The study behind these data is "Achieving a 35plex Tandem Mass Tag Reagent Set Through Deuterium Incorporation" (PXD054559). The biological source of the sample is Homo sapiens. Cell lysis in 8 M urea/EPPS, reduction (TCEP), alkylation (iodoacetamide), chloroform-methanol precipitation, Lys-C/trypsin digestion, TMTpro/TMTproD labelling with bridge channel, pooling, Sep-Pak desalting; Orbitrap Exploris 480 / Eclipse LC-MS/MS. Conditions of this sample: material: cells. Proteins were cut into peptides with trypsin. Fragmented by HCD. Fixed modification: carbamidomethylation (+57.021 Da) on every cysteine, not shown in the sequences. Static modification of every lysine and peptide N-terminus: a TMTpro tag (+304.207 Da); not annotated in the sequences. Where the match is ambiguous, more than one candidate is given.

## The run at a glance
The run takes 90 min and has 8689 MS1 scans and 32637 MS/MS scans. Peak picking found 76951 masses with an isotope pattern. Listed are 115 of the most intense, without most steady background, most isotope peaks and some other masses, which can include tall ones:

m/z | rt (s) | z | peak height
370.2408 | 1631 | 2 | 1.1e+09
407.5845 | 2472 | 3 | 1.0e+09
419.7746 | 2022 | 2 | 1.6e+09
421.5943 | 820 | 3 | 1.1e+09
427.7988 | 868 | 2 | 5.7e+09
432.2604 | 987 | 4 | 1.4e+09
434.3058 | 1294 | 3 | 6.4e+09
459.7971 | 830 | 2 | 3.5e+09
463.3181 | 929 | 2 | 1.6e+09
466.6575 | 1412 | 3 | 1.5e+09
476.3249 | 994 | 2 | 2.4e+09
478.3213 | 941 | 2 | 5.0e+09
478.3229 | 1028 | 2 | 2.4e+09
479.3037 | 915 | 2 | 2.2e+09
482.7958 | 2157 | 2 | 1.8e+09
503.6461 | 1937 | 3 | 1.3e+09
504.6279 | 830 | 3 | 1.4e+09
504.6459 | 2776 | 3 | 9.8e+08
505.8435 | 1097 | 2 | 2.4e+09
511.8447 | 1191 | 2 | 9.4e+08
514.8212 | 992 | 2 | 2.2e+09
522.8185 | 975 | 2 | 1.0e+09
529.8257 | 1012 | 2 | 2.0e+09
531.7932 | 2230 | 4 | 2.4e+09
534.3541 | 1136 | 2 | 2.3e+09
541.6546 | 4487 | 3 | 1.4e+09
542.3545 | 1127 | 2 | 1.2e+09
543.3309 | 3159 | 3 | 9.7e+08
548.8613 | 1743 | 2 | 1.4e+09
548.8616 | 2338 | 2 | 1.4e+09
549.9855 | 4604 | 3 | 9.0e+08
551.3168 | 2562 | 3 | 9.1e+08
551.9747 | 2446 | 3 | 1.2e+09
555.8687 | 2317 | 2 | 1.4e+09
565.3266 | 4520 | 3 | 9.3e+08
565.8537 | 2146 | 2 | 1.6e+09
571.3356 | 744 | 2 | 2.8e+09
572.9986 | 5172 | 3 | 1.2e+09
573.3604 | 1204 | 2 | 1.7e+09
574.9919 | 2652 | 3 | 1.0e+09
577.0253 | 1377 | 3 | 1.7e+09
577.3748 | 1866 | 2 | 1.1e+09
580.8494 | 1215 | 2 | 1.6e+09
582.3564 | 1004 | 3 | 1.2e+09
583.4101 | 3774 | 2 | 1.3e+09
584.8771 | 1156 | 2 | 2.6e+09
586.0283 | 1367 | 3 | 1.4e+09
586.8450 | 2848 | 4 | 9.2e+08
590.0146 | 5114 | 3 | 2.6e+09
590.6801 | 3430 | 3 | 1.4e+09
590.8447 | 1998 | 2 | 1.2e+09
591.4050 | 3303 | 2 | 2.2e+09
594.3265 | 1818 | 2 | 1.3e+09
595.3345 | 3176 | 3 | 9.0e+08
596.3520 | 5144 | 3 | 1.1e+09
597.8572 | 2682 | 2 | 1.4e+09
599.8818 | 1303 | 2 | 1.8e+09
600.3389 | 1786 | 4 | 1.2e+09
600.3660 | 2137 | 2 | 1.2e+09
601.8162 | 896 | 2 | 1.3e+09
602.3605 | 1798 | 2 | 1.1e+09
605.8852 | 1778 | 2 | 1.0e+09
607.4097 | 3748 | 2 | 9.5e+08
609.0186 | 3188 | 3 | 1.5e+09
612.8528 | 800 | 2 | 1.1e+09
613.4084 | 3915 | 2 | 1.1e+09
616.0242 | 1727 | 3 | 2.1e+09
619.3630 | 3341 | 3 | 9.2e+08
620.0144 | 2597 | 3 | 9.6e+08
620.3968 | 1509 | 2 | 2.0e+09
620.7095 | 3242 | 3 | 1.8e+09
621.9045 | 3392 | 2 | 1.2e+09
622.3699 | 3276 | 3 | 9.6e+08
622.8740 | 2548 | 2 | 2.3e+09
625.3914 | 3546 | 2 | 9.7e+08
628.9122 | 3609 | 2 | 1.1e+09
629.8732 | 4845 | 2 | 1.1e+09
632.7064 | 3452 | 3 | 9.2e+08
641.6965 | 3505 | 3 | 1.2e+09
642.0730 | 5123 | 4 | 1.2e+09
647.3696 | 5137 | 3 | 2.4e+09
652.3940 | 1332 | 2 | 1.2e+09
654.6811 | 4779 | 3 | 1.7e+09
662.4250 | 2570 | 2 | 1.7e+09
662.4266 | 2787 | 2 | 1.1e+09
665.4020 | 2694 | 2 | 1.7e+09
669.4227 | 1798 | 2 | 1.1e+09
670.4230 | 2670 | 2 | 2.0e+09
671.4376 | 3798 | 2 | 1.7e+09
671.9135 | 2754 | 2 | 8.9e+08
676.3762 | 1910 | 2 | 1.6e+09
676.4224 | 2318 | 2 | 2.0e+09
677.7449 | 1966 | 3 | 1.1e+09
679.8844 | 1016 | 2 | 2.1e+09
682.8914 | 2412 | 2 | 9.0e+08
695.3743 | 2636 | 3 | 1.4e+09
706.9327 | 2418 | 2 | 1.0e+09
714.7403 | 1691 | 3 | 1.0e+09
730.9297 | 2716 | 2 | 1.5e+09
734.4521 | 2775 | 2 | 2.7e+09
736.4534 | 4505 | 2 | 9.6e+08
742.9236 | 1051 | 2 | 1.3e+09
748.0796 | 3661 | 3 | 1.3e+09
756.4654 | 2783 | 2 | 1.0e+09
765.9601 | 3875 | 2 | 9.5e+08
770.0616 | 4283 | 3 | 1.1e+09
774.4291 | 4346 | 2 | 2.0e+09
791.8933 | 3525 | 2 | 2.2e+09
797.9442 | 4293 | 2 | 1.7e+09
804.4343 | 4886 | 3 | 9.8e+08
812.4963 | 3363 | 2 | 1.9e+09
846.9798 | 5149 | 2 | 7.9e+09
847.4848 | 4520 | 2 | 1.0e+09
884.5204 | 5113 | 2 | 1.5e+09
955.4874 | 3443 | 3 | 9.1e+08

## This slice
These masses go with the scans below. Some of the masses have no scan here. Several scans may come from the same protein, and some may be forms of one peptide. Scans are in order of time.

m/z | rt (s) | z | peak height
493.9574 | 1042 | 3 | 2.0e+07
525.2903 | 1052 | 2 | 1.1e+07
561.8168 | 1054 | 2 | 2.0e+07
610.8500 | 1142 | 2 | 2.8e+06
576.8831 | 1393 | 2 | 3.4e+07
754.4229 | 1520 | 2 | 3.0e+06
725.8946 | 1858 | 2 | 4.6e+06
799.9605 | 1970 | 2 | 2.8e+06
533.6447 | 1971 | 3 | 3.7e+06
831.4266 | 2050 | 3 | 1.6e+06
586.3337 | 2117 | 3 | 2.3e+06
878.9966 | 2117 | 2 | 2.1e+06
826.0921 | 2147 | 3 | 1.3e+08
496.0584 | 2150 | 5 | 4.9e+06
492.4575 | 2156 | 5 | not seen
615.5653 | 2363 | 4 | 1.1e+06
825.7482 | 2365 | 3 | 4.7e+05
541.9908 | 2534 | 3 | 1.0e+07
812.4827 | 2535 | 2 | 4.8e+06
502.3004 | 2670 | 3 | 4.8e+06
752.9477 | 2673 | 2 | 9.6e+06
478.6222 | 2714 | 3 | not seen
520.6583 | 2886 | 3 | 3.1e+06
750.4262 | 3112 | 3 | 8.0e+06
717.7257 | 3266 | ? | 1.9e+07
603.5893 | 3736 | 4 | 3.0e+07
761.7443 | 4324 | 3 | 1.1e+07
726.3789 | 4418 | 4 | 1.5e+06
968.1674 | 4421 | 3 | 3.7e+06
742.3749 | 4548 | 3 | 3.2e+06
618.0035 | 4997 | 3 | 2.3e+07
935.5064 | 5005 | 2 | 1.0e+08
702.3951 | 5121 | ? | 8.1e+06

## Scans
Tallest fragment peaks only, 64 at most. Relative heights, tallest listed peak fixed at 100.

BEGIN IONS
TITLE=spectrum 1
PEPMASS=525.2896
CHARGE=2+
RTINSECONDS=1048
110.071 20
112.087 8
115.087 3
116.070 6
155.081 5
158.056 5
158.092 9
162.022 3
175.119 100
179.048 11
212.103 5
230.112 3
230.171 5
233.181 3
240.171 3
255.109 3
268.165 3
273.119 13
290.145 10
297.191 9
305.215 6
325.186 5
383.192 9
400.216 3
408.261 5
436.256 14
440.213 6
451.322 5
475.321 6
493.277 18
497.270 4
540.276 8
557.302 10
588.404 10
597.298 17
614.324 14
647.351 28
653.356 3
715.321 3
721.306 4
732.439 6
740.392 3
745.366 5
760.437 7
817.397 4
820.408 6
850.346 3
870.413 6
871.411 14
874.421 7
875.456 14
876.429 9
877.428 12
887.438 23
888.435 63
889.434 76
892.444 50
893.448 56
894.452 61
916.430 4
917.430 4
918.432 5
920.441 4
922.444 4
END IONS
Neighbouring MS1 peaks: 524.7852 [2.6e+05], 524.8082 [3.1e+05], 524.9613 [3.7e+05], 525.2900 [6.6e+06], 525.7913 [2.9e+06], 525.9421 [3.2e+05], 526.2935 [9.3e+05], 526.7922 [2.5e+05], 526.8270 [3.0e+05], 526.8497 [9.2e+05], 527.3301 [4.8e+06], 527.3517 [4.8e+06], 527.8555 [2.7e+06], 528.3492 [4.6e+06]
Suggested sequence: MGPGIDR - very high
Peak labels:
* 175.119 = y1+
* 290.145 = y2+
* 557.302 = y5+
* 614.324 = y6+
* 436.256 = b1+
* 493.277 = b2+
* 647.351 = b4+
* 760.437 = b5+
* 875.456 = b6+
* 158.092 = y1-NH3+
* 273.119 = y2-NH3+
* 540.276 = y5-NH3+
* 597.298 = y6-NH3+
* 408.261 = a1+
* 732.439 = a5+
* 212.103 = int GPG
* 268.165 = int PGI
* 325.186 = int GPGI
* 383.192 = int PGID
* 112.087 = immonium R-NH3
* 305.215 = intact tag

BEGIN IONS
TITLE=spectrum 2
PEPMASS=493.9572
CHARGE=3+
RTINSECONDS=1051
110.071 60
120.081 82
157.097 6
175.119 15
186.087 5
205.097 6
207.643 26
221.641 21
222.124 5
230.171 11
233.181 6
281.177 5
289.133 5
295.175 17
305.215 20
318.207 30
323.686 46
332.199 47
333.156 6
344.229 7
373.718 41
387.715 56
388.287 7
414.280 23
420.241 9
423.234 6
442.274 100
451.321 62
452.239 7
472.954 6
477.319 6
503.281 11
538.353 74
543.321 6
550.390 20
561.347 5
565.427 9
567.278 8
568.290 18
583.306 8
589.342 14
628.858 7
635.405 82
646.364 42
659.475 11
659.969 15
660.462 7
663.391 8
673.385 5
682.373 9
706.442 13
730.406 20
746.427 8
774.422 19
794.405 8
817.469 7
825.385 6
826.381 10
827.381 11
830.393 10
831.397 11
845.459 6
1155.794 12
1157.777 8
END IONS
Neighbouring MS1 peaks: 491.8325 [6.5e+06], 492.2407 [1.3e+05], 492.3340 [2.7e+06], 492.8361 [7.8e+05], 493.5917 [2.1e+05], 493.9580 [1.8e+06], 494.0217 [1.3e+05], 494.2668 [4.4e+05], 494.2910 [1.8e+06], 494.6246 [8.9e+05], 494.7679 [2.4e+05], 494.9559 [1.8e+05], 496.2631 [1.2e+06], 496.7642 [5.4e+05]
Suggested sequence: HFGQAPSK - very high
Peak labels:
* 451.321 = y1+
* 538.353 = y2+
* 635.405 = y3+
* 318.207 = y3++
* 706.442 = y4+
* 442.274 = b1+
* 221.641 = b1++
* 589.342 = b2+
* 295.175 = b2++
* 646.364 = b3+
* 323.686 = b3++
* 774.422 = b4+
* 387.715 = b4++
* 845.459 = b5+
* 423.234 = b5++
* 817.469 = y5-NH3+
* 414.280 = a1+
* 561.347 = a2+
* 746.427 = a4+
* 186.087 = int GQ
* 205.097 = int FG
* 333.156 = int FGQ
* 110.071 = immonium H
* 120.081 = immonium F
* 305.215 = intact tag

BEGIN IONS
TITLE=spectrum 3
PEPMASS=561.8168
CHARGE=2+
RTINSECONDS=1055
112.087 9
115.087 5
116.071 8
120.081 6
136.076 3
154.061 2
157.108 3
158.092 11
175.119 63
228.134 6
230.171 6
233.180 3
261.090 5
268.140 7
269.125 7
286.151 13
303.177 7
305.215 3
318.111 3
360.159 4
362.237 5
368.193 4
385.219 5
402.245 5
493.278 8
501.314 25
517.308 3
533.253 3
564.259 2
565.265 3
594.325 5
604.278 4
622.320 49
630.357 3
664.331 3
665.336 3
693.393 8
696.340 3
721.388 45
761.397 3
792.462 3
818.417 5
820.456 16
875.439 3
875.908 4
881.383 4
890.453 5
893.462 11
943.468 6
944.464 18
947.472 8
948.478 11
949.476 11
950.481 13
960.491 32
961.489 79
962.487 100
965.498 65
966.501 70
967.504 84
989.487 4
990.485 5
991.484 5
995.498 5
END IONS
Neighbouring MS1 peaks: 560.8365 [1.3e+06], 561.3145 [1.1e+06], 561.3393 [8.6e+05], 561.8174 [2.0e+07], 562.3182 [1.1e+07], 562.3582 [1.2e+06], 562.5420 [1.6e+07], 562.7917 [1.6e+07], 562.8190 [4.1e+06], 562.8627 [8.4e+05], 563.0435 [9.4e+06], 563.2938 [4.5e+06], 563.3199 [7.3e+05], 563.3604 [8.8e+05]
Suggested sequence: GMEVVQR - very high
Peak labels:
* 175.119 = y1+
* 303.177 = y2+
* 402.245 = y3+
* 501.314 = y4+
* 630.357 = y5+
* 761.397 = y6+
* 362.237 = b1+
* 493.278 = b2+
* 622.320 = b3+
* 721.388 = b4+
* 820.456 = b5+
* 157.108 = y1-H2O+
* 158.092 = y1-NH3+
* 286.151 = y2-NH3+
* 385.219 = y3-NH3+
* 594.325 = a3+
* 693.393 = a4+
* 792.462 = a5+
* 360.159 = int MEV
* 112.087 = immonium R-NH3
* 305.215 = intact tag

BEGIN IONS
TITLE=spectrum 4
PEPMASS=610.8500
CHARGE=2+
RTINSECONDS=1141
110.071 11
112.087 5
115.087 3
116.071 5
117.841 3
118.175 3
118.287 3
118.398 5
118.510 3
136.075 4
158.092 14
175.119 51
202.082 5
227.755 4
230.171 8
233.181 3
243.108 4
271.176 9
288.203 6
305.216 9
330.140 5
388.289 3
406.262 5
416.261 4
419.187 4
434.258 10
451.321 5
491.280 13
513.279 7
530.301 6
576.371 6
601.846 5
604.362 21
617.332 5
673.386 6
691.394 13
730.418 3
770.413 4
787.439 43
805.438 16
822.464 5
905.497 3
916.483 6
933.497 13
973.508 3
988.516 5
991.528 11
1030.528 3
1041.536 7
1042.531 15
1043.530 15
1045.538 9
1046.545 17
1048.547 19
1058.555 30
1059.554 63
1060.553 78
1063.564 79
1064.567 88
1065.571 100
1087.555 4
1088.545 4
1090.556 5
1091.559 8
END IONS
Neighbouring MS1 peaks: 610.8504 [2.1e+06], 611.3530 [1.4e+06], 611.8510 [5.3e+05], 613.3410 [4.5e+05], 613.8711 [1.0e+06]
Suggested sequence: EGLSNQLR - very high
Peak labels:
* 175.119 = y1+
* 288.203 = y2+
* 416.261 = y3+
* 530.301 = y4+
* 617.332 = y5+
* 730.418 = y6+
* 787.439 = y7+
* 434.258 = b1+
* 491.280 = b2+
* 604.362 = b3+
* 691.394 = b4+
* 805.438 = b5+
* 933.497 = b6+
* 158.092 = y1-NH3+
* 271.176 = y2-NH3+
* 513.279 = y4-NH3+
* 770.413 = y7-NH3+
* 673.386 = b4-H2O+
* 406.262 = a1+
* 576.371 = a3+
* 905.497 = a6+
* 601.846 = parent-H2O++
* 330.140 = int SNQ
* 112.087 = immonium R-NH3
* 305.216 = intact tag

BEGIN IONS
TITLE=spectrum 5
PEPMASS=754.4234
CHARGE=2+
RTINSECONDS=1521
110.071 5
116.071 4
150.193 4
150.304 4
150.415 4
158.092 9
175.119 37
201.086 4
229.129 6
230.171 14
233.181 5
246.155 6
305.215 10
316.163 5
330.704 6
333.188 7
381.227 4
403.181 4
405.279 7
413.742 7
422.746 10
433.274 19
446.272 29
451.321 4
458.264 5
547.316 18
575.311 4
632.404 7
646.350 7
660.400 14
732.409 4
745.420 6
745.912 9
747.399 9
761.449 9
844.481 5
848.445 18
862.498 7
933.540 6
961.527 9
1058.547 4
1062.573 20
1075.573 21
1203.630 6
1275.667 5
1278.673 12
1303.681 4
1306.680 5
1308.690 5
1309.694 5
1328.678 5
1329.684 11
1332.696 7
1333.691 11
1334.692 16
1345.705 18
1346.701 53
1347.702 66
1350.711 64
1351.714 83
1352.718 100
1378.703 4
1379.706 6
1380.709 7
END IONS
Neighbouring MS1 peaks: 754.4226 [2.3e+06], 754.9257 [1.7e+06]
Suggested sequence: QNITTAEISAR - very high
Peak labels:
* 175.119 = y1+
* 246.155 = y2+
* 333.188 = y3+
* 446.272 = y4+
* 575.311 = y5+
* 646.350 = y6+
* 747.399 = y7+
* 848.445 = y8+
* 961.527 = y9+
* 1075.573 = y10+
* 433.274 = b1+
* 547.316 = b2+
* 660.400 = b3+
* 761.449 = b4+
* 862.498 = b5+
* 933.540 = b6+
* 1062.573 = b7+
* 158.092 = y1-NH3+
* 229.129 = y2-NH3+
* 316.163 = y3-NH3+
* 1058.547 = y10-NH3+
* 844.481 = b5-H2O+
* 405.279 = a1+
* 632.404 = a3+
* 745.420 = parent-H2O++
* 745.912 = parent-NH3++
* 403.181 = int TTAE
* 305.215 = intact tag

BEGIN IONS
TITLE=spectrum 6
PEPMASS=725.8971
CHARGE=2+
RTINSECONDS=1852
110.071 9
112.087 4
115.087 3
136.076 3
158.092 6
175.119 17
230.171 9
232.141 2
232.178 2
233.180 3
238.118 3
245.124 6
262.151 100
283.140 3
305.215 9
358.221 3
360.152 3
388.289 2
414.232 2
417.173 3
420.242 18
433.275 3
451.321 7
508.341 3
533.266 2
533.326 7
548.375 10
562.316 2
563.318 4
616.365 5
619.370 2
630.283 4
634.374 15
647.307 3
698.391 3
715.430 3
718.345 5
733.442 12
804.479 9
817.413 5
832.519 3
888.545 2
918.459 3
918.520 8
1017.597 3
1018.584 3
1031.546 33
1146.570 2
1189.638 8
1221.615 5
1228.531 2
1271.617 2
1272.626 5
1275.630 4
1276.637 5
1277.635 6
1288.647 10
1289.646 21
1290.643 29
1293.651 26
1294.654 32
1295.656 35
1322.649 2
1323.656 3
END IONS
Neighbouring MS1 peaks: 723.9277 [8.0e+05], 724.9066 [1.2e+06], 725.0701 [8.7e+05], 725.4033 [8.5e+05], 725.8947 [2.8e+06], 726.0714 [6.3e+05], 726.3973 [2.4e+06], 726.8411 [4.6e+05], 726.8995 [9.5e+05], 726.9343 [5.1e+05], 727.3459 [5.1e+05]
Suggested sequence: DLTVANVGDSR - very high
Peak labels:
* 175.119 = y1+
* 262.151 = y2+
* 533.266 = y5+
* 647.307 = y6+
* 718.345 = y7+
* 817.413 = y8+
* 918.459 = y9+
* 1031.546 = y10+
* 420.242 = b1+
* 533.326 = b2+
* 634.374 = b3+
* 733.442 = b4+
* 804.479 = b5+
* 918.520 = b6+
* 1017.597 = b7+
* 1189.638 = b9+
* 158.092 = y1-NH3+
* 245.124 = y2-NH3+
* 360.152 = y3-NH3+
* 417.173 = y4-NH3+
* 630.283 = y6-NH3+
* 616.365 = b3-H2O+
* 715.430 = b4-H2O+
* 112.087 = immonium R-NH3
* 305.215 = intact tag

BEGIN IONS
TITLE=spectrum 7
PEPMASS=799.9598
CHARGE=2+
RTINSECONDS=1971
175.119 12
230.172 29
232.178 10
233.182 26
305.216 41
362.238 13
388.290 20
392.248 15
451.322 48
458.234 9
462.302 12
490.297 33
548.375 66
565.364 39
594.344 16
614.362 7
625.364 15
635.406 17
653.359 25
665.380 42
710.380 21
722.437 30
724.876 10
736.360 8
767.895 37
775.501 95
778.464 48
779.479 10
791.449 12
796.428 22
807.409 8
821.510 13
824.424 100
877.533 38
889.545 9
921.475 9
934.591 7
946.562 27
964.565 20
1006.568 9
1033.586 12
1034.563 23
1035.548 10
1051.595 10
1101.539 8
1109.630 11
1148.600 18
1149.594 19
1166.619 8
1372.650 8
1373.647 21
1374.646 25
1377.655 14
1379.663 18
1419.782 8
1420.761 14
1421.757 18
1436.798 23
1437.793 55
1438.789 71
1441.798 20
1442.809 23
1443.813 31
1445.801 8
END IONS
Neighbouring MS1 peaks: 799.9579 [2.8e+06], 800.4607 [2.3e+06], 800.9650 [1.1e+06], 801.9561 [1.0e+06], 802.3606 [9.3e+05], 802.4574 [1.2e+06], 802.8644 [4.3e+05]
Suggested sequence: GQYGNPLNK - very high
Peak labels:
* 451.322 = y1+
* 565.364 = y2+
* 775.501 = y4+
* 889.545 = y5+
* 946.562 = y6+
* 1109.630 = y7+
* 362.238 = b1+
* 490.297 = b2+
* 653.359 = b3+
* 710.380 = b4+
* 824.424 = b5+
* 921.475 = b6+
* 1034.563 = b7+
* 1148.600 = b8+
* 462.302 = a2+
* 625.364 = a3+
* 796.428 = a5+
* 1006.568 = a7+
* 791.449 = parent-NH3++
* 305.216 = intact tag
* 1149.594 = b8+ 13C

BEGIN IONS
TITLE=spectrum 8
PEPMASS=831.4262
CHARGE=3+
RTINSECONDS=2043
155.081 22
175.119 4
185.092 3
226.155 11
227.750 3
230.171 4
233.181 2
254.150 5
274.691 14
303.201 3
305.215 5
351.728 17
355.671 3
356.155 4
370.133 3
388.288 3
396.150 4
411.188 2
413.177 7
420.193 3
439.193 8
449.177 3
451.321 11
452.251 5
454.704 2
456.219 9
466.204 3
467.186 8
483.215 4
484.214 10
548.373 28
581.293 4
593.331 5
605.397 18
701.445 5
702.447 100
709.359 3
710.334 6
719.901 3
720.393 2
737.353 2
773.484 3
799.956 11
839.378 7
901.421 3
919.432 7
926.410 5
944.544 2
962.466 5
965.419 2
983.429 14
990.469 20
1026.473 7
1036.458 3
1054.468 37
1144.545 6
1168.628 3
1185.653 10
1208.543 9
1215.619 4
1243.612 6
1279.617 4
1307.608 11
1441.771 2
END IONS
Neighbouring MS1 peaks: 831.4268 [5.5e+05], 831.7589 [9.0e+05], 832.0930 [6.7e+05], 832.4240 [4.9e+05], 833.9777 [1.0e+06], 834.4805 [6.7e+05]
Suggested sequence: M[+15.9949]EEESGAPGVPSGNGAPGPK - very high
Peak labels:
* 451.321 = y1+
* 548.373 = y2+
* 274.691 = y2++
* 605.397 = y3+
* 303.201 = y3++
* 702.447 = y4+
* 351.728 = y4++
* 773.484 = y5+
* 944.544 = y7+
* 1185.653 = y10+
* 593.331 = y10++
* 719.901 = y13++
* 452.251 = b1+
* 581.293 = b2+
* 710.334 = b3+
* 839.378 = b4+
* 926.410 = b5+
* 983.429 = b6+
* 1054.468 = b7+
* 1208.543 = b9+
* 1307.608 = b10+
* 1168.628 = y10-NH3+
* 919.432 = b6-CH4SO+
* 965.419 = b6-H2O+
* 990.469 = b7-CH4SO+
* 1036.458 = b7-H2O+
* 1144.545 = b9-CH4SO+
* 1243.612 = b10-CH4SO+
* 1026.473 = a7+
* 1279.617 = a10+
* 155.081 = int PG
* 185.092 = int PS
* 254.150 = int PGV
* 356.155 = int PSGN
* 413.177 = int PSGNG
* 484.214 = int PSGNGA
* 305.215 = intact tag

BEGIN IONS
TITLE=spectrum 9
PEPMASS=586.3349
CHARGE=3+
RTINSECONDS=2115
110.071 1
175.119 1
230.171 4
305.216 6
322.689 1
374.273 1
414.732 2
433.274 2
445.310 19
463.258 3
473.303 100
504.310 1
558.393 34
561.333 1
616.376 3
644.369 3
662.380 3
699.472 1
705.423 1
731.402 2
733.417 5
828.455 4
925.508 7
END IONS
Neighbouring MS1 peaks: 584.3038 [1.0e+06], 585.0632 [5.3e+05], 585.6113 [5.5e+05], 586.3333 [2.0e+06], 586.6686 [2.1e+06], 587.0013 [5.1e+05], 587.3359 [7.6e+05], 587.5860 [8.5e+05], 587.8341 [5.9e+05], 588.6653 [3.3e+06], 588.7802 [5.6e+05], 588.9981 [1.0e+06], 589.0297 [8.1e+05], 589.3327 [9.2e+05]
Suggested sequence: QAGTAVPPDVQTLR - very high
Peak labels:
* 175.119 = y1+
* 616.376 = y5+
* 731.402 = y6+
* 828.455 = y7+
* 414.732 = y7++
* 925.508 = y8+
* 463.258 = y8++
* 433.274 = b1+
* 504.310 = b2+
* 561.333 = b3+
* 662.380 = b4+
* 733.417 = b5+
* 644.369 = b4-H2O+
* 705.423 = a5+
* 305.216 = intact tag

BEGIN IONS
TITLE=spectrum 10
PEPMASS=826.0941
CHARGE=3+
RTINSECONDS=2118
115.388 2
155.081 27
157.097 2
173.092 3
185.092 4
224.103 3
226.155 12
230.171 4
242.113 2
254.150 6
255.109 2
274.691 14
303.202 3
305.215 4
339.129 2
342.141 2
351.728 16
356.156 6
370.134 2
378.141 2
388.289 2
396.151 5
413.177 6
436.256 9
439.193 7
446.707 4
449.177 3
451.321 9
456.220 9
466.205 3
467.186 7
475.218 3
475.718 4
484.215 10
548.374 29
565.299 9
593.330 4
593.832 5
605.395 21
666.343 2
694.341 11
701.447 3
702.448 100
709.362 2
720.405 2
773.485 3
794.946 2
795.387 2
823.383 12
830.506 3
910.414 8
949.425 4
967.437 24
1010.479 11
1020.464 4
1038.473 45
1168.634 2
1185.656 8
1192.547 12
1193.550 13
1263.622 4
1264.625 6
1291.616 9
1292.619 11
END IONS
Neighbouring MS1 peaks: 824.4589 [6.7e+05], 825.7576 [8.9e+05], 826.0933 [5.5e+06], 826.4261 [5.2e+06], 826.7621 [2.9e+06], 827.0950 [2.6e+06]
Compared with scan 8, the neutral mass is about 16.00 Da lighter. Recurring here: that scan's y2++, y3+, y3++, y4+, y4++, y5+, y10+ and y10++. Shifted by that mass: scan 8's b1+ to 436.256, b2+ to 565.299, b3+ to 694.341, b4+ to 823.383, b5+ to 910.414.
Suggested sequence: MEEESGAPGVPSGNGAPGPK - very high
Peak labels:
* 451.321 = y1+
* 548.374 = y2+
* 274.691 = y2++
* 605.395 = y3+
* 303.202 = y3++
* 702.448 = y4+
* 351.728 = y4++
* 773.485 = y5+
* 830.506 = y6+
* 1185.656 = y10+
* 593.330 = y10++
* 436.256 = b1+
* 565.299 = b2+
* 694.341 = b3+
* 823.383 = b4+
* 910.414 = b5+
* 967.437 = b6+
* 1038.473 = b7+
* 1192.547 = b9+
* 1291.616 = b10+
* 1168.634 = y10-NH3+
* 949.425 = b6-H2O+
* 1020.464 = b7-H2O+
* 666.343 = a3+
* 795.387 = a4+
* 1010.479 = a7+
* 1263.622 = a10+
* 155.081 = int PG
* 157.097 = int GV
* 185.092 = int PS
* 224.103 = int PSG-H2O
* 242.113 = int PSG
* 254.150 = int PGV
* 356.156 = int PSGN
* 413.177 = int PSGNG
* 484.215 = int PSGNGA
* 305.215 = intact tag
* 593.832 = y10++ 13C
* 1193.550 = b9+ 13C
* 1264.625 = a10+ 13C
* 1292.619 = b10+ 13C

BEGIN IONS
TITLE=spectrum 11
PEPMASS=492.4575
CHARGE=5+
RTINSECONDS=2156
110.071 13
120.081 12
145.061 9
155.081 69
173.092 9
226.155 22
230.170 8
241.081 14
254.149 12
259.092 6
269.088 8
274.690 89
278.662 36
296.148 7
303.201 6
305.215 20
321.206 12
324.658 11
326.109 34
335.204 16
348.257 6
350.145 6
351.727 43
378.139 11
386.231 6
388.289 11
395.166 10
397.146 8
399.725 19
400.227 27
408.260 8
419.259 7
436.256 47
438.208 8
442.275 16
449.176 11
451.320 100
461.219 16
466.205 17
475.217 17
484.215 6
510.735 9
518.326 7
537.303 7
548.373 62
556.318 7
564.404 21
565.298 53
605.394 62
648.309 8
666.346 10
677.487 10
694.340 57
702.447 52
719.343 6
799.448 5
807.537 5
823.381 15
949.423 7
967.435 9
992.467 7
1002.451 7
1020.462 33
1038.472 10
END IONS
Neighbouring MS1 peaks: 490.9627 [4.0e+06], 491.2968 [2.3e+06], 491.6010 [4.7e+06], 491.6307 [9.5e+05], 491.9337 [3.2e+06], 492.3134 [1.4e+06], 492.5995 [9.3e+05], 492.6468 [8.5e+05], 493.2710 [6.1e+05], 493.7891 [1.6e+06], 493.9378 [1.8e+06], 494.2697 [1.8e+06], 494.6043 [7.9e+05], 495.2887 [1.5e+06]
Suggested sequence: no reliable match

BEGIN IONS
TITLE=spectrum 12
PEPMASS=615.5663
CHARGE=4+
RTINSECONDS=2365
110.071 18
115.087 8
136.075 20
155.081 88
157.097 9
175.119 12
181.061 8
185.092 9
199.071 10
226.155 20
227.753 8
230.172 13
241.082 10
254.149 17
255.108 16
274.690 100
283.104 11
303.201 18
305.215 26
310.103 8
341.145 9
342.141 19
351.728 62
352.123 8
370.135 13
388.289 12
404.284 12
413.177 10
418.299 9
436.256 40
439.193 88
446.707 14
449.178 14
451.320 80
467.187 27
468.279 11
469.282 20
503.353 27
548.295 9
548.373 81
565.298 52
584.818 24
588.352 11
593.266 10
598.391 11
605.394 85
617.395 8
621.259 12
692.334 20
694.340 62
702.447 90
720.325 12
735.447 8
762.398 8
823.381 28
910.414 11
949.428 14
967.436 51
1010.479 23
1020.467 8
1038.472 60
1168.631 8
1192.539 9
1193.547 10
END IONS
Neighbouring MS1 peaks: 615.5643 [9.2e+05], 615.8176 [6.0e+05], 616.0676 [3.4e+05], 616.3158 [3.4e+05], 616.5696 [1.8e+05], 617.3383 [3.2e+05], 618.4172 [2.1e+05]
Compared with scan 10, the neutral mass is about 17.02 Da lighter. The peaks in common include that scan's b9+, y1+, y2+, y2++, y3+, y3++, y4+ and y4++. Moved by the same mass, divided by the ion's charge: scan 10's y10+ to 1168.631, y10++ to 584.818.
Suggested sequence: MEEESGAPGVPSGN[-17.0265]GAPGPK - moderate
Peak labels:
* 451.320 = y1+
* 548.373 = y2+
* 274.690 = y2++
* 605.394 = y3+
* 303.201 = y3++
* 702.447 = y4+
* 351.728 = y4++
* 1168.631 = y10+
* 584.818 = y10++
* 436.256 = b1+
* 565.298 = b2+
* 694.340 = b3+
* 823.381 = b4+
* 910.414 = b5+
* 967.436 = b6+
* 1038.472 = b7+
* 1192.539 = b9+
* 949.428 = b6-H2O+
* 1020.467 = b7-H2O+
* 1010.479 = a7+
* 155.081 = int PG
* 157.097 = int GV
* 185.092 = int PS
* 254.149 = int PGV
* 283.104 = int GN[-17.0265]GA
* 467.187 = int PSGN[-17.0265]GA
* 305.215 = intact tag
* 1193.547 = b9+ 13C

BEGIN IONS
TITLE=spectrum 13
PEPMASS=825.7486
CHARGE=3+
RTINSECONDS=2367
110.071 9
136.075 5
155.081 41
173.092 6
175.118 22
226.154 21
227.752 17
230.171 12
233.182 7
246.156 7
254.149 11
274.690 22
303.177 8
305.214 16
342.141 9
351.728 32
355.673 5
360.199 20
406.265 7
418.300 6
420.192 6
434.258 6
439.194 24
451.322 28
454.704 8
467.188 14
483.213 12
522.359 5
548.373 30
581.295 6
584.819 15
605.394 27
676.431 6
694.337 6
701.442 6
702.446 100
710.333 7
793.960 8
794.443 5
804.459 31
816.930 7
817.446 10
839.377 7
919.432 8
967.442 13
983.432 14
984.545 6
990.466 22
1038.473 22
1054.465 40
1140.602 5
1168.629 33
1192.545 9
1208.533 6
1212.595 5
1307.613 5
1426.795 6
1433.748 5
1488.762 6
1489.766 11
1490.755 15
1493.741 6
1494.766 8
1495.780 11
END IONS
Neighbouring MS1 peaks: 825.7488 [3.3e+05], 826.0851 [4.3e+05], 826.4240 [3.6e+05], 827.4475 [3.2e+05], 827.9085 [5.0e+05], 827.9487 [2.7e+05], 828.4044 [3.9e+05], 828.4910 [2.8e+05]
Compared with scan 8, the neutral mass is about 17.03 Da lighter. The peaks in common include that scan's b9+, b10+, y1+, y2+, y2++, y3+, y4+ and y4++. Shifted by that mass, divided by the ion's charge: scan 8's y10+ to 1168.629, y10++ to 584.819.
Suggested sequence: M[+15.9949]EEESGAPGVPSGN[-17.0265]GAPGPK - moderate
Peak labels:
* 451.322 = y1+
* 548.373 = y2+
* 274.690 = y2++
* 605.394 = y3+
* 702.446 = y4+
* 351.728 = y4++
* 984.545 = y8+
* 1168.629 = y10+
* 584.819 = y10++
* 581.295 = b2+
* 710.333 = b3+
* 839.377 = b4+
* 983.432 = b6+
* 1054.465 = b7+
* 1208.533 = b9+
* 1307.613 = b10+
* 919.432 = b6-CH4SO+
* 990.466 = b7-CH4SO+
* 155.081 = int PG
* 254.149 = int PGV
* 467.188 = int PSGN[-17.0265]GA
* 305.214 = intact tag

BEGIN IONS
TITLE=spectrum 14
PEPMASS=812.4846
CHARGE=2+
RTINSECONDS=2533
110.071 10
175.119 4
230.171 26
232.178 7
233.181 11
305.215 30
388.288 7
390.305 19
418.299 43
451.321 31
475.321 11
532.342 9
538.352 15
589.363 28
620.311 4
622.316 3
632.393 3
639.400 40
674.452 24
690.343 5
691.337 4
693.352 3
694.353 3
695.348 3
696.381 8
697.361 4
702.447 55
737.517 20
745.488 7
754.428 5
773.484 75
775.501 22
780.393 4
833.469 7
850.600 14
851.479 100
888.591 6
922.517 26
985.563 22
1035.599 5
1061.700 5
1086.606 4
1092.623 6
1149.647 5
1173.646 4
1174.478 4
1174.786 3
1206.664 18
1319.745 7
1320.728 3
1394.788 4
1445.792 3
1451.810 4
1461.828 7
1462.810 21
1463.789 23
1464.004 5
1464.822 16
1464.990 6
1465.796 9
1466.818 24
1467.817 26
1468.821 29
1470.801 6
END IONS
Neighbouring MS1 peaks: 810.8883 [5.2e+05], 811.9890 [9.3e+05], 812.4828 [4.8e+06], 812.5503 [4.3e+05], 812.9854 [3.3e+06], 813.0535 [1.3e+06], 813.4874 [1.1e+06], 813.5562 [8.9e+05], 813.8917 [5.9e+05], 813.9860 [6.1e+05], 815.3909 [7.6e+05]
Suggested sequence: LGGGLAPDTSK - very high
Peak labels:
* 451.321 = y1+
* 538.352 = y2+
* 639.400 = y3+
* 754.428 = y4+
* 851.479 = y5+
* 922.517 = y6+
* 1035.599 = y7+
* 1092.623 = y8+
* 1149.647 = y9+
* 1206.664 = y10+
* 418.299 = b1+
* 475.321 = b2+
* 532.342 = b3+
* 589.363 = b4+
* 702.447 = b5+
* 773.484 = b6+
* 985.563 = b8+
* 1086.606 = b9+
* 1173.646 = b10+
* 833.469 = y5-H2O+
* 390.305 = a1+
* 674.452 = a5+
* 745.488 = a6+
* 305.215 = intact tag

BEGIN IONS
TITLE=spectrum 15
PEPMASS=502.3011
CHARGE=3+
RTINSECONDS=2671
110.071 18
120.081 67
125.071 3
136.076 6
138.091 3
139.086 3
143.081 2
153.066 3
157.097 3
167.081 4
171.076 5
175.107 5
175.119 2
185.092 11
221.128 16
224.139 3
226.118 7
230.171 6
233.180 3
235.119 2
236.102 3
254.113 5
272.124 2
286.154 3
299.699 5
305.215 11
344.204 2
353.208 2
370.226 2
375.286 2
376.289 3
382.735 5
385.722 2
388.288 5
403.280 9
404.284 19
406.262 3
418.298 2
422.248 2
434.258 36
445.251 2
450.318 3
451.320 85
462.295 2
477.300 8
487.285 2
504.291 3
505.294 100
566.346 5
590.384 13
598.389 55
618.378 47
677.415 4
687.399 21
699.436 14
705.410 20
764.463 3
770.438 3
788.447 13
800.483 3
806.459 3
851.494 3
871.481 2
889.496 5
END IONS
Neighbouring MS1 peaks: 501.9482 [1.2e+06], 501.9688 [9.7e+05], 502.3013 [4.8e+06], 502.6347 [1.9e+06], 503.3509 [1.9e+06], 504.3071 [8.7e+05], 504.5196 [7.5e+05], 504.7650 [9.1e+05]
Suggested sequence: EALSTTFK - very high
Peak labels:
* 451.320 = y1+
* 598.389 = y2+
* 299.699 = y2++
* 699.436 = y3+
* 800.483 = y4+
* 434.258 = b1+
* 505.294 = b2+
* 618.378 = b3+
* 705.410 = b4+
* 806.459 = b5+
* 487.285 = b2-H2O+
* 687.399 = b4-H2O+
* 788.447 = b5-H2O+
* 889.496 = b6-H2O+
* 406.262 = a1+
* 477.300 = a2+
* 590.384 = a3+
* 677.415 = a4+
* 120.081 = immonium F
* 305.215 = intact tag

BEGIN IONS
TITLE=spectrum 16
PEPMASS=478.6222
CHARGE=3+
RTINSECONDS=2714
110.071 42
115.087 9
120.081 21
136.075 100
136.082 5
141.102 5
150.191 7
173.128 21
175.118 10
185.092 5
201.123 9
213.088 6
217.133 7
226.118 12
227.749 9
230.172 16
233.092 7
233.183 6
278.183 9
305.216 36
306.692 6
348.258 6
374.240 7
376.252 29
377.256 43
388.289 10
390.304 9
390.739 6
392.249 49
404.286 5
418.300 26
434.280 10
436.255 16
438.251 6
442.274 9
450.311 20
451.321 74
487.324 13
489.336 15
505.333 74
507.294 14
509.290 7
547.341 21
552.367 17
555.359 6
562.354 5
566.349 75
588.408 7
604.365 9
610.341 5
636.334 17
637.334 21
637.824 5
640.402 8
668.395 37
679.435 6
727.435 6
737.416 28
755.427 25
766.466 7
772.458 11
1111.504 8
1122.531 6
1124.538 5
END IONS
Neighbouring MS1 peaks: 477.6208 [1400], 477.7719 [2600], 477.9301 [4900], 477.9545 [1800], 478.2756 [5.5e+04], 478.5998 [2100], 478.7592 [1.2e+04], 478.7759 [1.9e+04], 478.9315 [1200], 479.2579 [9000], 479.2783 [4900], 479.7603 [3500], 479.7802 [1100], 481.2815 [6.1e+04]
Suggested sequence: SIYSLDK - very high
Peak labels:
* 451.321 = y1+
* 566.349 = y2+
* 679.435 = y3+
* 766.466 = y4+
* 392.249 = b1+
* 505.333 = b2+
* 668.395 = b3+
* 755.427 = b4+
* 487.324 = b2-H2O+
* 737.416 = b4-H2O+
* 640.402 = a3+
* 727.435 = a4+
* 173.128 = int SL-CO
* 201.123 = int SL
* 136.075 = immonium Y
* 305.216 = intact tag

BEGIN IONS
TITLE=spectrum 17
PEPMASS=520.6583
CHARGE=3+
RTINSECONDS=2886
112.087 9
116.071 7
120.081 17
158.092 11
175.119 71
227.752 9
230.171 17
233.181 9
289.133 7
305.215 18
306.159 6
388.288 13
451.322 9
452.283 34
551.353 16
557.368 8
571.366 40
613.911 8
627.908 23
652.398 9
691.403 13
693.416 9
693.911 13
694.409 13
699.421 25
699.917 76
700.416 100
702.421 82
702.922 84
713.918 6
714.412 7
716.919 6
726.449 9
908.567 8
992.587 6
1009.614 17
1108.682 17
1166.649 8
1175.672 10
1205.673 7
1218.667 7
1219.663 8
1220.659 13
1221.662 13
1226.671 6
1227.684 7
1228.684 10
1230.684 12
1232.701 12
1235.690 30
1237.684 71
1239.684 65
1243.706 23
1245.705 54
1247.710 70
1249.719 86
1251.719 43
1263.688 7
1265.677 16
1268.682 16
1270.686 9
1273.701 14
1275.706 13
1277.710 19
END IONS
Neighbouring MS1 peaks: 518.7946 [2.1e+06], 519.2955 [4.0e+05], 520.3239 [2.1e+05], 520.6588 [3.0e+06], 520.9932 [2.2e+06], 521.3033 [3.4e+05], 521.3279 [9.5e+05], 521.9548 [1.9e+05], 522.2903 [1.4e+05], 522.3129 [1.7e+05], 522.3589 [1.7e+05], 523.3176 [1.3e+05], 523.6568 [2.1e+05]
Suggested sequence: FVTGKLMR - very high
Peak labels:
* 175.119 = y1+
* 306.159 = y2+
* 908.567 = y5+
* 1009.614 = y6+
* 1108.682 = y7+
* 452.283 = b1+
* 551.353 = b2+
* 652.398 = b3+
* 571.366 = b5++
* 627.908 = b6++
* 158.092 = y1-NH3+
* 289.133 = y2-NH3+
* 992.587 = y6-NH3+
* 691.403 = b4-H2O+
* 112.087 = immonium R-NH3
* 120.081 = immonium F
* 305.215 = intact tag

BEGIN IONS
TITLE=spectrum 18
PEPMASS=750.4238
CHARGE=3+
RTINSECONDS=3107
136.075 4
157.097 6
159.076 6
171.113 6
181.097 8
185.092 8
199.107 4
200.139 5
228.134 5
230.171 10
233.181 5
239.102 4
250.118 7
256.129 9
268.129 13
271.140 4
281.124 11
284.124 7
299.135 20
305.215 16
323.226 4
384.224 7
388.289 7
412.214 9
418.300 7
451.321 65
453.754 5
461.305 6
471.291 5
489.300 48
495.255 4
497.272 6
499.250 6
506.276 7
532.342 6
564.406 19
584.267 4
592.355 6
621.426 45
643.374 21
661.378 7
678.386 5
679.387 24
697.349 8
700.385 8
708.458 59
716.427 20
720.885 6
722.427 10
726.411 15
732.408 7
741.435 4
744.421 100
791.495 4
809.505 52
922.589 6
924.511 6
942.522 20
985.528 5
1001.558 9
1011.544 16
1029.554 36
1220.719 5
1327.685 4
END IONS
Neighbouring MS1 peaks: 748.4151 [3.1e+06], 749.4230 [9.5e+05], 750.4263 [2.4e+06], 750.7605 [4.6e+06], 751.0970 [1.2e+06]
Suggested sequence: PSPGTPTSPSNLTSGLK - very high
Peak labels:
* 451.321 = y1+
* 564.406 = y2+
* 621.426 = y3+
* 708.458 = y4+
* 809.505 = y5+
* 922.589 = y6+
* 1220.719 = y9+
* 924.511 = y16++
* 489.300 = b2+
* 643.374 = b4+
* 744.421 = b5+
* 942.522 = b7+
* 1029.554 = b8+
* 1327.685 = b11+
* 791.495 = y5-H2O+
* 471.291 = b2-H2O+
* 726.411 = b5-H2O+
* 1011.544 = b8-H2O+
* 461.305 = a2+
* 716.427 = a5+
* 1001.558 = a8+
* 157.097 = int SP-CO
* 159.076 = int GT
* 171.113 = int GL
* 181.097 = int TP-H2O
* 185.092 = int SP
* 199.107 = int TP
* 200.139 = int NL-CO
* 228.134 = int NL
* 256.129 = int PGT
* 281.124 = int PSN-H2O
* 299.135 = int PSN
* 584.267 = int PTSPSN
* 305.215 = intact tag

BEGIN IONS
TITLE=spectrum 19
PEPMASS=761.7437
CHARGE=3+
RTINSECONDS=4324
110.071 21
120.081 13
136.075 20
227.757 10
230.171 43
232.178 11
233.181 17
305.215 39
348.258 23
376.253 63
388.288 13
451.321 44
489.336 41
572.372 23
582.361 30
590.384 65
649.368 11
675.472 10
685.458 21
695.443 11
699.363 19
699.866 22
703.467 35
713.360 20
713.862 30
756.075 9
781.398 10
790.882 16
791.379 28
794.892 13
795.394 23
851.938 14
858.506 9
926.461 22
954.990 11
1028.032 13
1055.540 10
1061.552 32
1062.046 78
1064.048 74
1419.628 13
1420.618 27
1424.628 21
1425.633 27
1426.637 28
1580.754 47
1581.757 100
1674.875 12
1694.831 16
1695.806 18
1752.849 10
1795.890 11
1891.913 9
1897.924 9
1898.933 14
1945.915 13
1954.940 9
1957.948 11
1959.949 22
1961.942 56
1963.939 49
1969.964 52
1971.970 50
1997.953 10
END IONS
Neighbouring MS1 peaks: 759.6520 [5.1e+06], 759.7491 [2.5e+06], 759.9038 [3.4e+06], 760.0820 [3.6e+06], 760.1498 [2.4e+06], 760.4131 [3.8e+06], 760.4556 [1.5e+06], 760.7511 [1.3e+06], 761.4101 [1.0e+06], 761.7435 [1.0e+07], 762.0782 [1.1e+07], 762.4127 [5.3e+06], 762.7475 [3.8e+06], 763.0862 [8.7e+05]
Suggested sequence: unidentified

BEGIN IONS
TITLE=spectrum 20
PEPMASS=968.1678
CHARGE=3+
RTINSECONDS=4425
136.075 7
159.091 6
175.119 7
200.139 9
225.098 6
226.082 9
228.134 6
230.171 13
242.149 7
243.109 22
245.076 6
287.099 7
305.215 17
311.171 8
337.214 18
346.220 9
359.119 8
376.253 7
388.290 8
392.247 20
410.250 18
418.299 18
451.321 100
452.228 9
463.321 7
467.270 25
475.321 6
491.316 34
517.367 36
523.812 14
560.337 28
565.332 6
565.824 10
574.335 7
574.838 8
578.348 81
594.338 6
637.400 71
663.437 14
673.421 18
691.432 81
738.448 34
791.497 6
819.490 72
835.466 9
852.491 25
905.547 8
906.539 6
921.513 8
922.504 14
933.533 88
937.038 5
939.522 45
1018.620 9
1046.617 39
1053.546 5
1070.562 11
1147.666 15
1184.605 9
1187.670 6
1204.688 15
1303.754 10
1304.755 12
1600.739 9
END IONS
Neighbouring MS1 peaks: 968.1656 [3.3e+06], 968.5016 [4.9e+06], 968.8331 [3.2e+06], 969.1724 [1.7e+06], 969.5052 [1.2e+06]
Suggested sequence: SVSIQNITGVGNDENMSNTWK - very high
Peak labels:
* 451.321 = y1+
* 637.400 = y2+
* 738.448 = y3+
* 852.491 = y4+
* 939.522 = y5+
* 1070.562 = y6+
* 1184.605 = y7+
* 392.247 = b1+
* 491.316 = b2+
* 578.348 = b3+
* 691.432 = b4+
* 819.490 = b5+
* 933.533 = b6+
* 1046.617 = b7+
* 1147.666 = b8+
* 1204.688 = b9+
* 1303.754 = b10+
* 835.466 = y4-NH3+
* 921.513 = y5-H2O+
* 922.504 = y5-NH3+
* 1053.546 = y6-NH3+
* 560.337 = b3-H2O+
* 673.421 = b4-H2O+
* 1187.670 = b9-NH3+
* 463.321 = a2+
* 663.437 = a4+
* 791.497 = a5+
* 1018.620 = a7+
* 200.139 = int NI-CO
* 228.134 = int NI
* 242.149 = int IQ
* 243.109 = int QN
* 245.076 = int DE
* 287.099 = int GND
* 359.119 = int NDE
* 159.091 = immonium W
* 305.215 = intact tag
* 1304.755 = b10+ 13C

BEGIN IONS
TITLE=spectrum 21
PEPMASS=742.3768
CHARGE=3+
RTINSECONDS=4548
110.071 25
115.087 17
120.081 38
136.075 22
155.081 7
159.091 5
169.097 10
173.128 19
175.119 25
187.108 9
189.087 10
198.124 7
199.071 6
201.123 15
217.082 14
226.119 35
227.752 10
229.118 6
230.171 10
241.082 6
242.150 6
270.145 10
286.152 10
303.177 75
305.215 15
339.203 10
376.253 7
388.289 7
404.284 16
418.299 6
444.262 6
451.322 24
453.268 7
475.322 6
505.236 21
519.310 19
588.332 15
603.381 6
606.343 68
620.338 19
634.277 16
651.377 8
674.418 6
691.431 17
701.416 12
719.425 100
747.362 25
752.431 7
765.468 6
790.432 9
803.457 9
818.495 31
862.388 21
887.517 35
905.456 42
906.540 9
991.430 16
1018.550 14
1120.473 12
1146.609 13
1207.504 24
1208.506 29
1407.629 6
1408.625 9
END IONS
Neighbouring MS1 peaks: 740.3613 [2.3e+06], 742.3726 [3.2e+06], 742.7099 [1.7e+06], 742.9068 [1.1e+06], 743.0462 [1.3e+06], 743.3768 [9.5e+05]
Suggested sequence: VDSLVSLSEEDLESDQR - very high
Peak labels:
* 175.119 = y1+
* 303.177 = y2+
* 505.236 = y4+
* 634.277 = y5+
* 747.362 = y6+
* 862.388 = y7+
* 991.430 = y8+
* 1120.473 = y9+
* 1207.504 = y10+
* 1407.629 = y12+
* 404.284 = b1+
* 519.310 = b2+
* 606.343 = b3+
* 719.425 = b4+
* 818.495 = b5+
* 286.152 = y2-NH3+
* 588.332 = b3-H2O+
* 701.416 = b4-H2O+
* 887.517 = b6-H2O+
* 691.431 = a4+
* 169.097 = int VS-H2O
* 173.128 = int SL-CO
* 187.108 = int VS
* 189.087 = int SE-CO
* 199.071 = int SE-H2O
* 201.123 = int SL
* 217.082 = int SE
* 229.118 = int DL
* 305.215 = intact tag
* 1208.506 = y10+ 13C
* 1408.625 = y12+ 13C

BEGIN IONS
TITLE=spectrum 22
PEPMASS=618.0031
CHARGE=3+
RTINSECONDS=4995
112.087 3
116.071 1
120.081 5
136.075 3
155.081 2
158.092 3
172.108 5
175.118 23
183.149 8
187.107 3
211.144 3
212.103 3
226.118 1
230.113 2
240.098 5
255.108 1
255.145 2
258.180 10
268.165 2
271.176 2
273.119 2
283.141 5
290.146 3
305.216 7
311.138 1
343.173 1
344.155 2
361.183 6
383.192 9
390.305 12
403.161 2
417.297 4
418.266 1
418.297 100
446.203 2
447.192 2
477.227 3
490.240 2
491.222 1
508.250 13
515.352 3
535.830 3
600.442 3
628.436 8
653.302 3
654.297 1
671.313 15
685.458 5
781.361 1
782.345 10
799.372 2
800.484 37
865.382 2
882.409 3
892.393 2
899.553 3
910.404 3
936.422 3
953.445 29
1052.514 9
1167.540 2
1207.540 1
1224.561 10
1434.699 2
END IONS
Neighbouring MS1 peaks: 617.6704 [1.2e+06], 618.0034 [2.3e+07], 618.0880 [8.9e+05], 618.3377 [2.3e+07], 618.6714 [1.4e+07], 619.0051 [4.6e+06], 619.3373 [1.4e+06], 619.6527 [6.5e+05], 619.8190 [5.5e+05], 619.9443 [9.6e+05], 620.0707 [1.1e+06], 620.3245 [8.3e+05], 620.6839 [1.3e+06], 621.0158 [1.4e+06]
Suggested sequence: LPIGDVAT[-18.0106]QYFADR - high
Peak labels:
* 175.118 = y1+
* 290.146 = y2+
* 361.183 = y3+
* 508.250 = y4+
* 671.313 = y5+
* 799.372 = y6+
* 882.409 = y7+
* 953.445 = y8+
* 477.227 = y8++
* 1052.514 = y9+
* 1167.540 = y10+
* 1224.561 = y11+
* 1434.699 = y13+
* 418.297 = b1+
* 515.352 = b2+
* 628.436 = b3+
* 685.458 = b4+
* 800.484 = b5+
* 899.553 = b6+
* 158.092 = y1-NH3+
* 273.119 = y2-NH3+
* 343.173 = y3-H2O+
* 344.155 = y3-NH3+
* 490.240 = y4-H2O+
* 491.222 = y4-NH3+
* 653.302 = y5-H2O+
* 781.361 = y6-H2O+
* 782.345 = y6-NH3+
* 865.382 = y7-NH3+
* 936.422 = y8-NH3+
* 1207.540 = y11-NH3+
* 390.305 = a1+
* 600.442 = a3+
* 155.081 = int AT[-18.0106]
* 183.149 = int PI-CO
* 211.144 = int PI
* 212.103 = int T[-18.0106]Q
* 268.165 = int PIG
* 283.141 = int AT[-18.0106]Q
* 311.138 = int YF
* 383.192 = int PIGD
* 446.203 = int AT[-18.0106]QY
* 112.087 = immonium R-NH3
* 120.081 = immonium F
* 136.075 = immonium Y
* 305.216 = intact tag

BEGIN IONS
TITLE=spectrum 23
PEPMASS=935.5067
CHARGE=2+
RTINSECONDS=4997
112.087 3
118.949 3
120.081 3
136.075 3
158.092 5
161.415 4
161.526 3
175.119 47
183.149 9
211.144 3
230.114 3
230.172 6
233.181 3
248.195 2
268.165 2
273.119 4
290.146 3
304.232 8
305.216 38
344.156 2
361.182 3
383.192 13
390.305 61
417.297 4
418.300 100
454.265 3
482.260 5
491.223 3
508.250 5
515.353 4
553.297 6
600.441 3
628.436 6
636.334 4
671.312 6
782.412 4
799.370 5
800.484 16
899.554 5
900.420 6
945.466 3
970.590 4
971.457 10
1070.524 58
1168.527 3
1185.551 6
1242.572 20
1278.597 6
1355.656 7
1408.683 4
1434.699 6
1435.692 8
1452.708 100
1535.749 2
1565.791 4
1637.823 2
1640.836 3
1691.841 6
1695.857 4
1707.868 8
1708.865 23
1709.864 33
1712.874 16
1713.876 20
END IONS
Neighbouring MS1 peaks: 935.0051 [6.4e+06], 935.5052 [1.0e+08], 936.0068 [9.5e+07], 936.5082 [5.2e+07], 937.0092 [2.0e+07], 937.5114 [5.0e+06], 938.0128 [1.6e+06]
Compared with scan 22, the neutral mass is about 18.01 Da heavier. Shared peaks include that scan's b5+, b6+, y1+, y2+, y3+, y4+, y5+ and y6+. Moved by the same mass: that scan's y7+ to 900.420, y8+ to 971.457, y9+ to 1070.524, y10+ to 1185.551, y11+ to 1242.572.
Suggested sequence: LPIGDVATQYFADR - very high
Peak labels:
* 175.119 = y1+
* 290.146 = y2+
* 361.182 = y3+
* 508.250 = y4+
* 671.312 = y5+
* 799.370 = y6+
* 900.420 = y7+
* 971.457 = y8+
* 1070.524 = y9+
* 1185.551 = y10+
* 1242.572 = y11+
* 1355.656 = y12+
* 1452.708 = y13+
* 418.300 = b1+
* 515.353 = b2+
* 628.436 = b3+
* 800.484 = b5+
* 899.554 = b6+
* 970.590 = b7+
* 158.092 = y1-NH3+
* 273.119 = y2-NH3+
* 344.156 = y3-NH3+
* 491.223 = y4-NH3+
* 1168.527 = y10-NH3+
* 1434.699 = y13-H2O+
* 1435.692 = y13-NH3+
* 390.305 = a1+
* 600.441 = a3+
* 183.149 = int PI-CO
* 211.144 = int PI
* 230.114 = int TQ
* 268.165 = int PIG
* 383.192 = int PIGD
* 482.260 = int PIGDV
* 553.297 = int PIGDVA
* 112.087 = immonium R-NH3
* 120.081 = immonium F
* 136.075 = immonium Y
* 305.216 = intact tag

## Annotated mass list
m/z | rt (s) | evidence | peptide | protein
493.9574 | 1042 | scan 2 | HFGQAPSK | RPRD2
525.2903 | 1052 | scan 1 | MGPGIDR | HNRNPM
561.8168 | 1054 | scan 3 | GMEVVQR | PPWD1
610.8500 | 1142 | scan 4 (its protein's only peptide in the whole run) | EGLSNQLR | BLZF1 (rests on one peptide)
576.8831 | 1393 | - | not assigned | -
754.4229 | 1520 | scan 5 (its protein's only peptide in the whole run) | QNITTAEISAR | ARL16 (rests on one peptide)
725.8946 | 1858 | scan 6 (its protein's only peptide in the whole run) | DLTVANVGDSR | PPM1L (rests on one peptide)
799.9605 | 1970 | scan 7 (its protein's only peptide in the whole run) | GQYGNPLNK | ADAM10 (rests on one peptide)
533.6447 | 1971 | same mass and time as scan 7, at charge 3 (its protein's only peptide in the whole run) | GQYGNPLNK | ADAM10 (rests on one peptide)
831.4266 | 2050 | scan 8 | M[+15.9949]EEESGAPGVPSGNGAPGPK | HNRNPM
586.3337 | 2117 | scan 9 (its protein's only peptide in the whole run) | QAGTAVPPDVQTLR | CCDC22 (rests on one peptide)
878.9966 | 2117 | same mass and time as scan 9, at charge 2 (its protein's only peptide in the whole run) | QAGTAVPPDVQTLR | CCDC22 (rests on one peptide)
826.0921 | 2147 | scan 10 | MEEESGAPGVPSGNGAPGPK | HNRNPM
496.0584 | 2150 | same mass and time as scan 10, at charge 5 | MEEESGAPGVPSGNGAPGPK | HNRNPM
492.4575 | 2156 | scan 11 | not assigned | -
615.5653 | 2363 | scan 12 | MEEESGAPGVPSGN[-17.0265]GAPGPK (uncertain) | HNRNPM, if the peptide is right
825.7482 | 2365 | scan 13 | M[+15.9949]EEESGAPGVPSGN[-17.0265]GAPGPK (uncertain) | HNRNPM, if the peptide is right
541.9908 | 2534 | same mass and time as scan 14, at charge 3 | LGGGLAPDTSK | SASH1
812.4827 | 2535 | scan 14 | LGGGLAPDTSK | SASH1
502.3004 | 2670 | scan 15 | EALSTTFK | RPRD2
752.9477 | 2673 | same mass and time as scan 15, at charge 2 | EALSTTFK | RPRD2
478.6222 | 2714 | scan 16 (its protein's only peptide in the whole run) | SIYSLDK | MRPL58 (rests on one peptide)
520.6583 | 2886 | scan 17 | FVTGKLMR | PPWD1
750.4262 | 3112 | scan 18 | PSPGTPTSPSNLTSGLK | RPRD2
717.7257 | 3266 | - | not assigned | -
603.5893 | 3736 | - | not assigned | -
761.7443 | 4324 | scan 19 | not assigned | -
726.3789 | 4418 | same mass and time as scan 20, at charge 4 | SVSIQNITGVGNDENMSNTWK | AKAP13
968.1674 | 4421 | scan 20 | SVSIQNITGVGNDENMSNTWK | AKAP13
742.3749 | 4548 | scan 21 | VDSLVSLSEEDLESDQR | AKAP13
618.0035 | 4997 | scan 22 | LPIGDVAT[-18.0106]QYFADR | CCT7
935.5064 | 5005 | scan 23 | LPIGDVATQYFADR | CCT7
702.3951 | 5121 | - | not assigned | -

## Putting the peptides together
- Scans 1, 8 and 10: 2 peptides of Heterogeneous nuclear ribonucleoprotein M (HNRNPM, P52272). These scans cover residues 18-37 and 404-410 of its 730 residues. Scans 12 and 13 may belong here too.
- Scans 2, 15 and 18: 3 peptides of Regulation of nuclear pre-mRNA domain-containing protein 2 (RPRD2, Q5VT52). These scans cover residues 143-150, 478-494 and 1025-1032 of its 1461 residues.
- Scans 3 and 17: 2 peptides of Peptidylprolyl isomerase domain and WD repeat-containing protein 1 (PPWD1, Q96BP3). These scans cover residues 309-316 and 615-621 of its 646 residues.
- Scans 20 and 21: 2 peptides of A-kinase anchor protein 13 (AKAP13, Q12802). These scans cover residues 1640-1656 and 1904-1924 of its 2813 residues.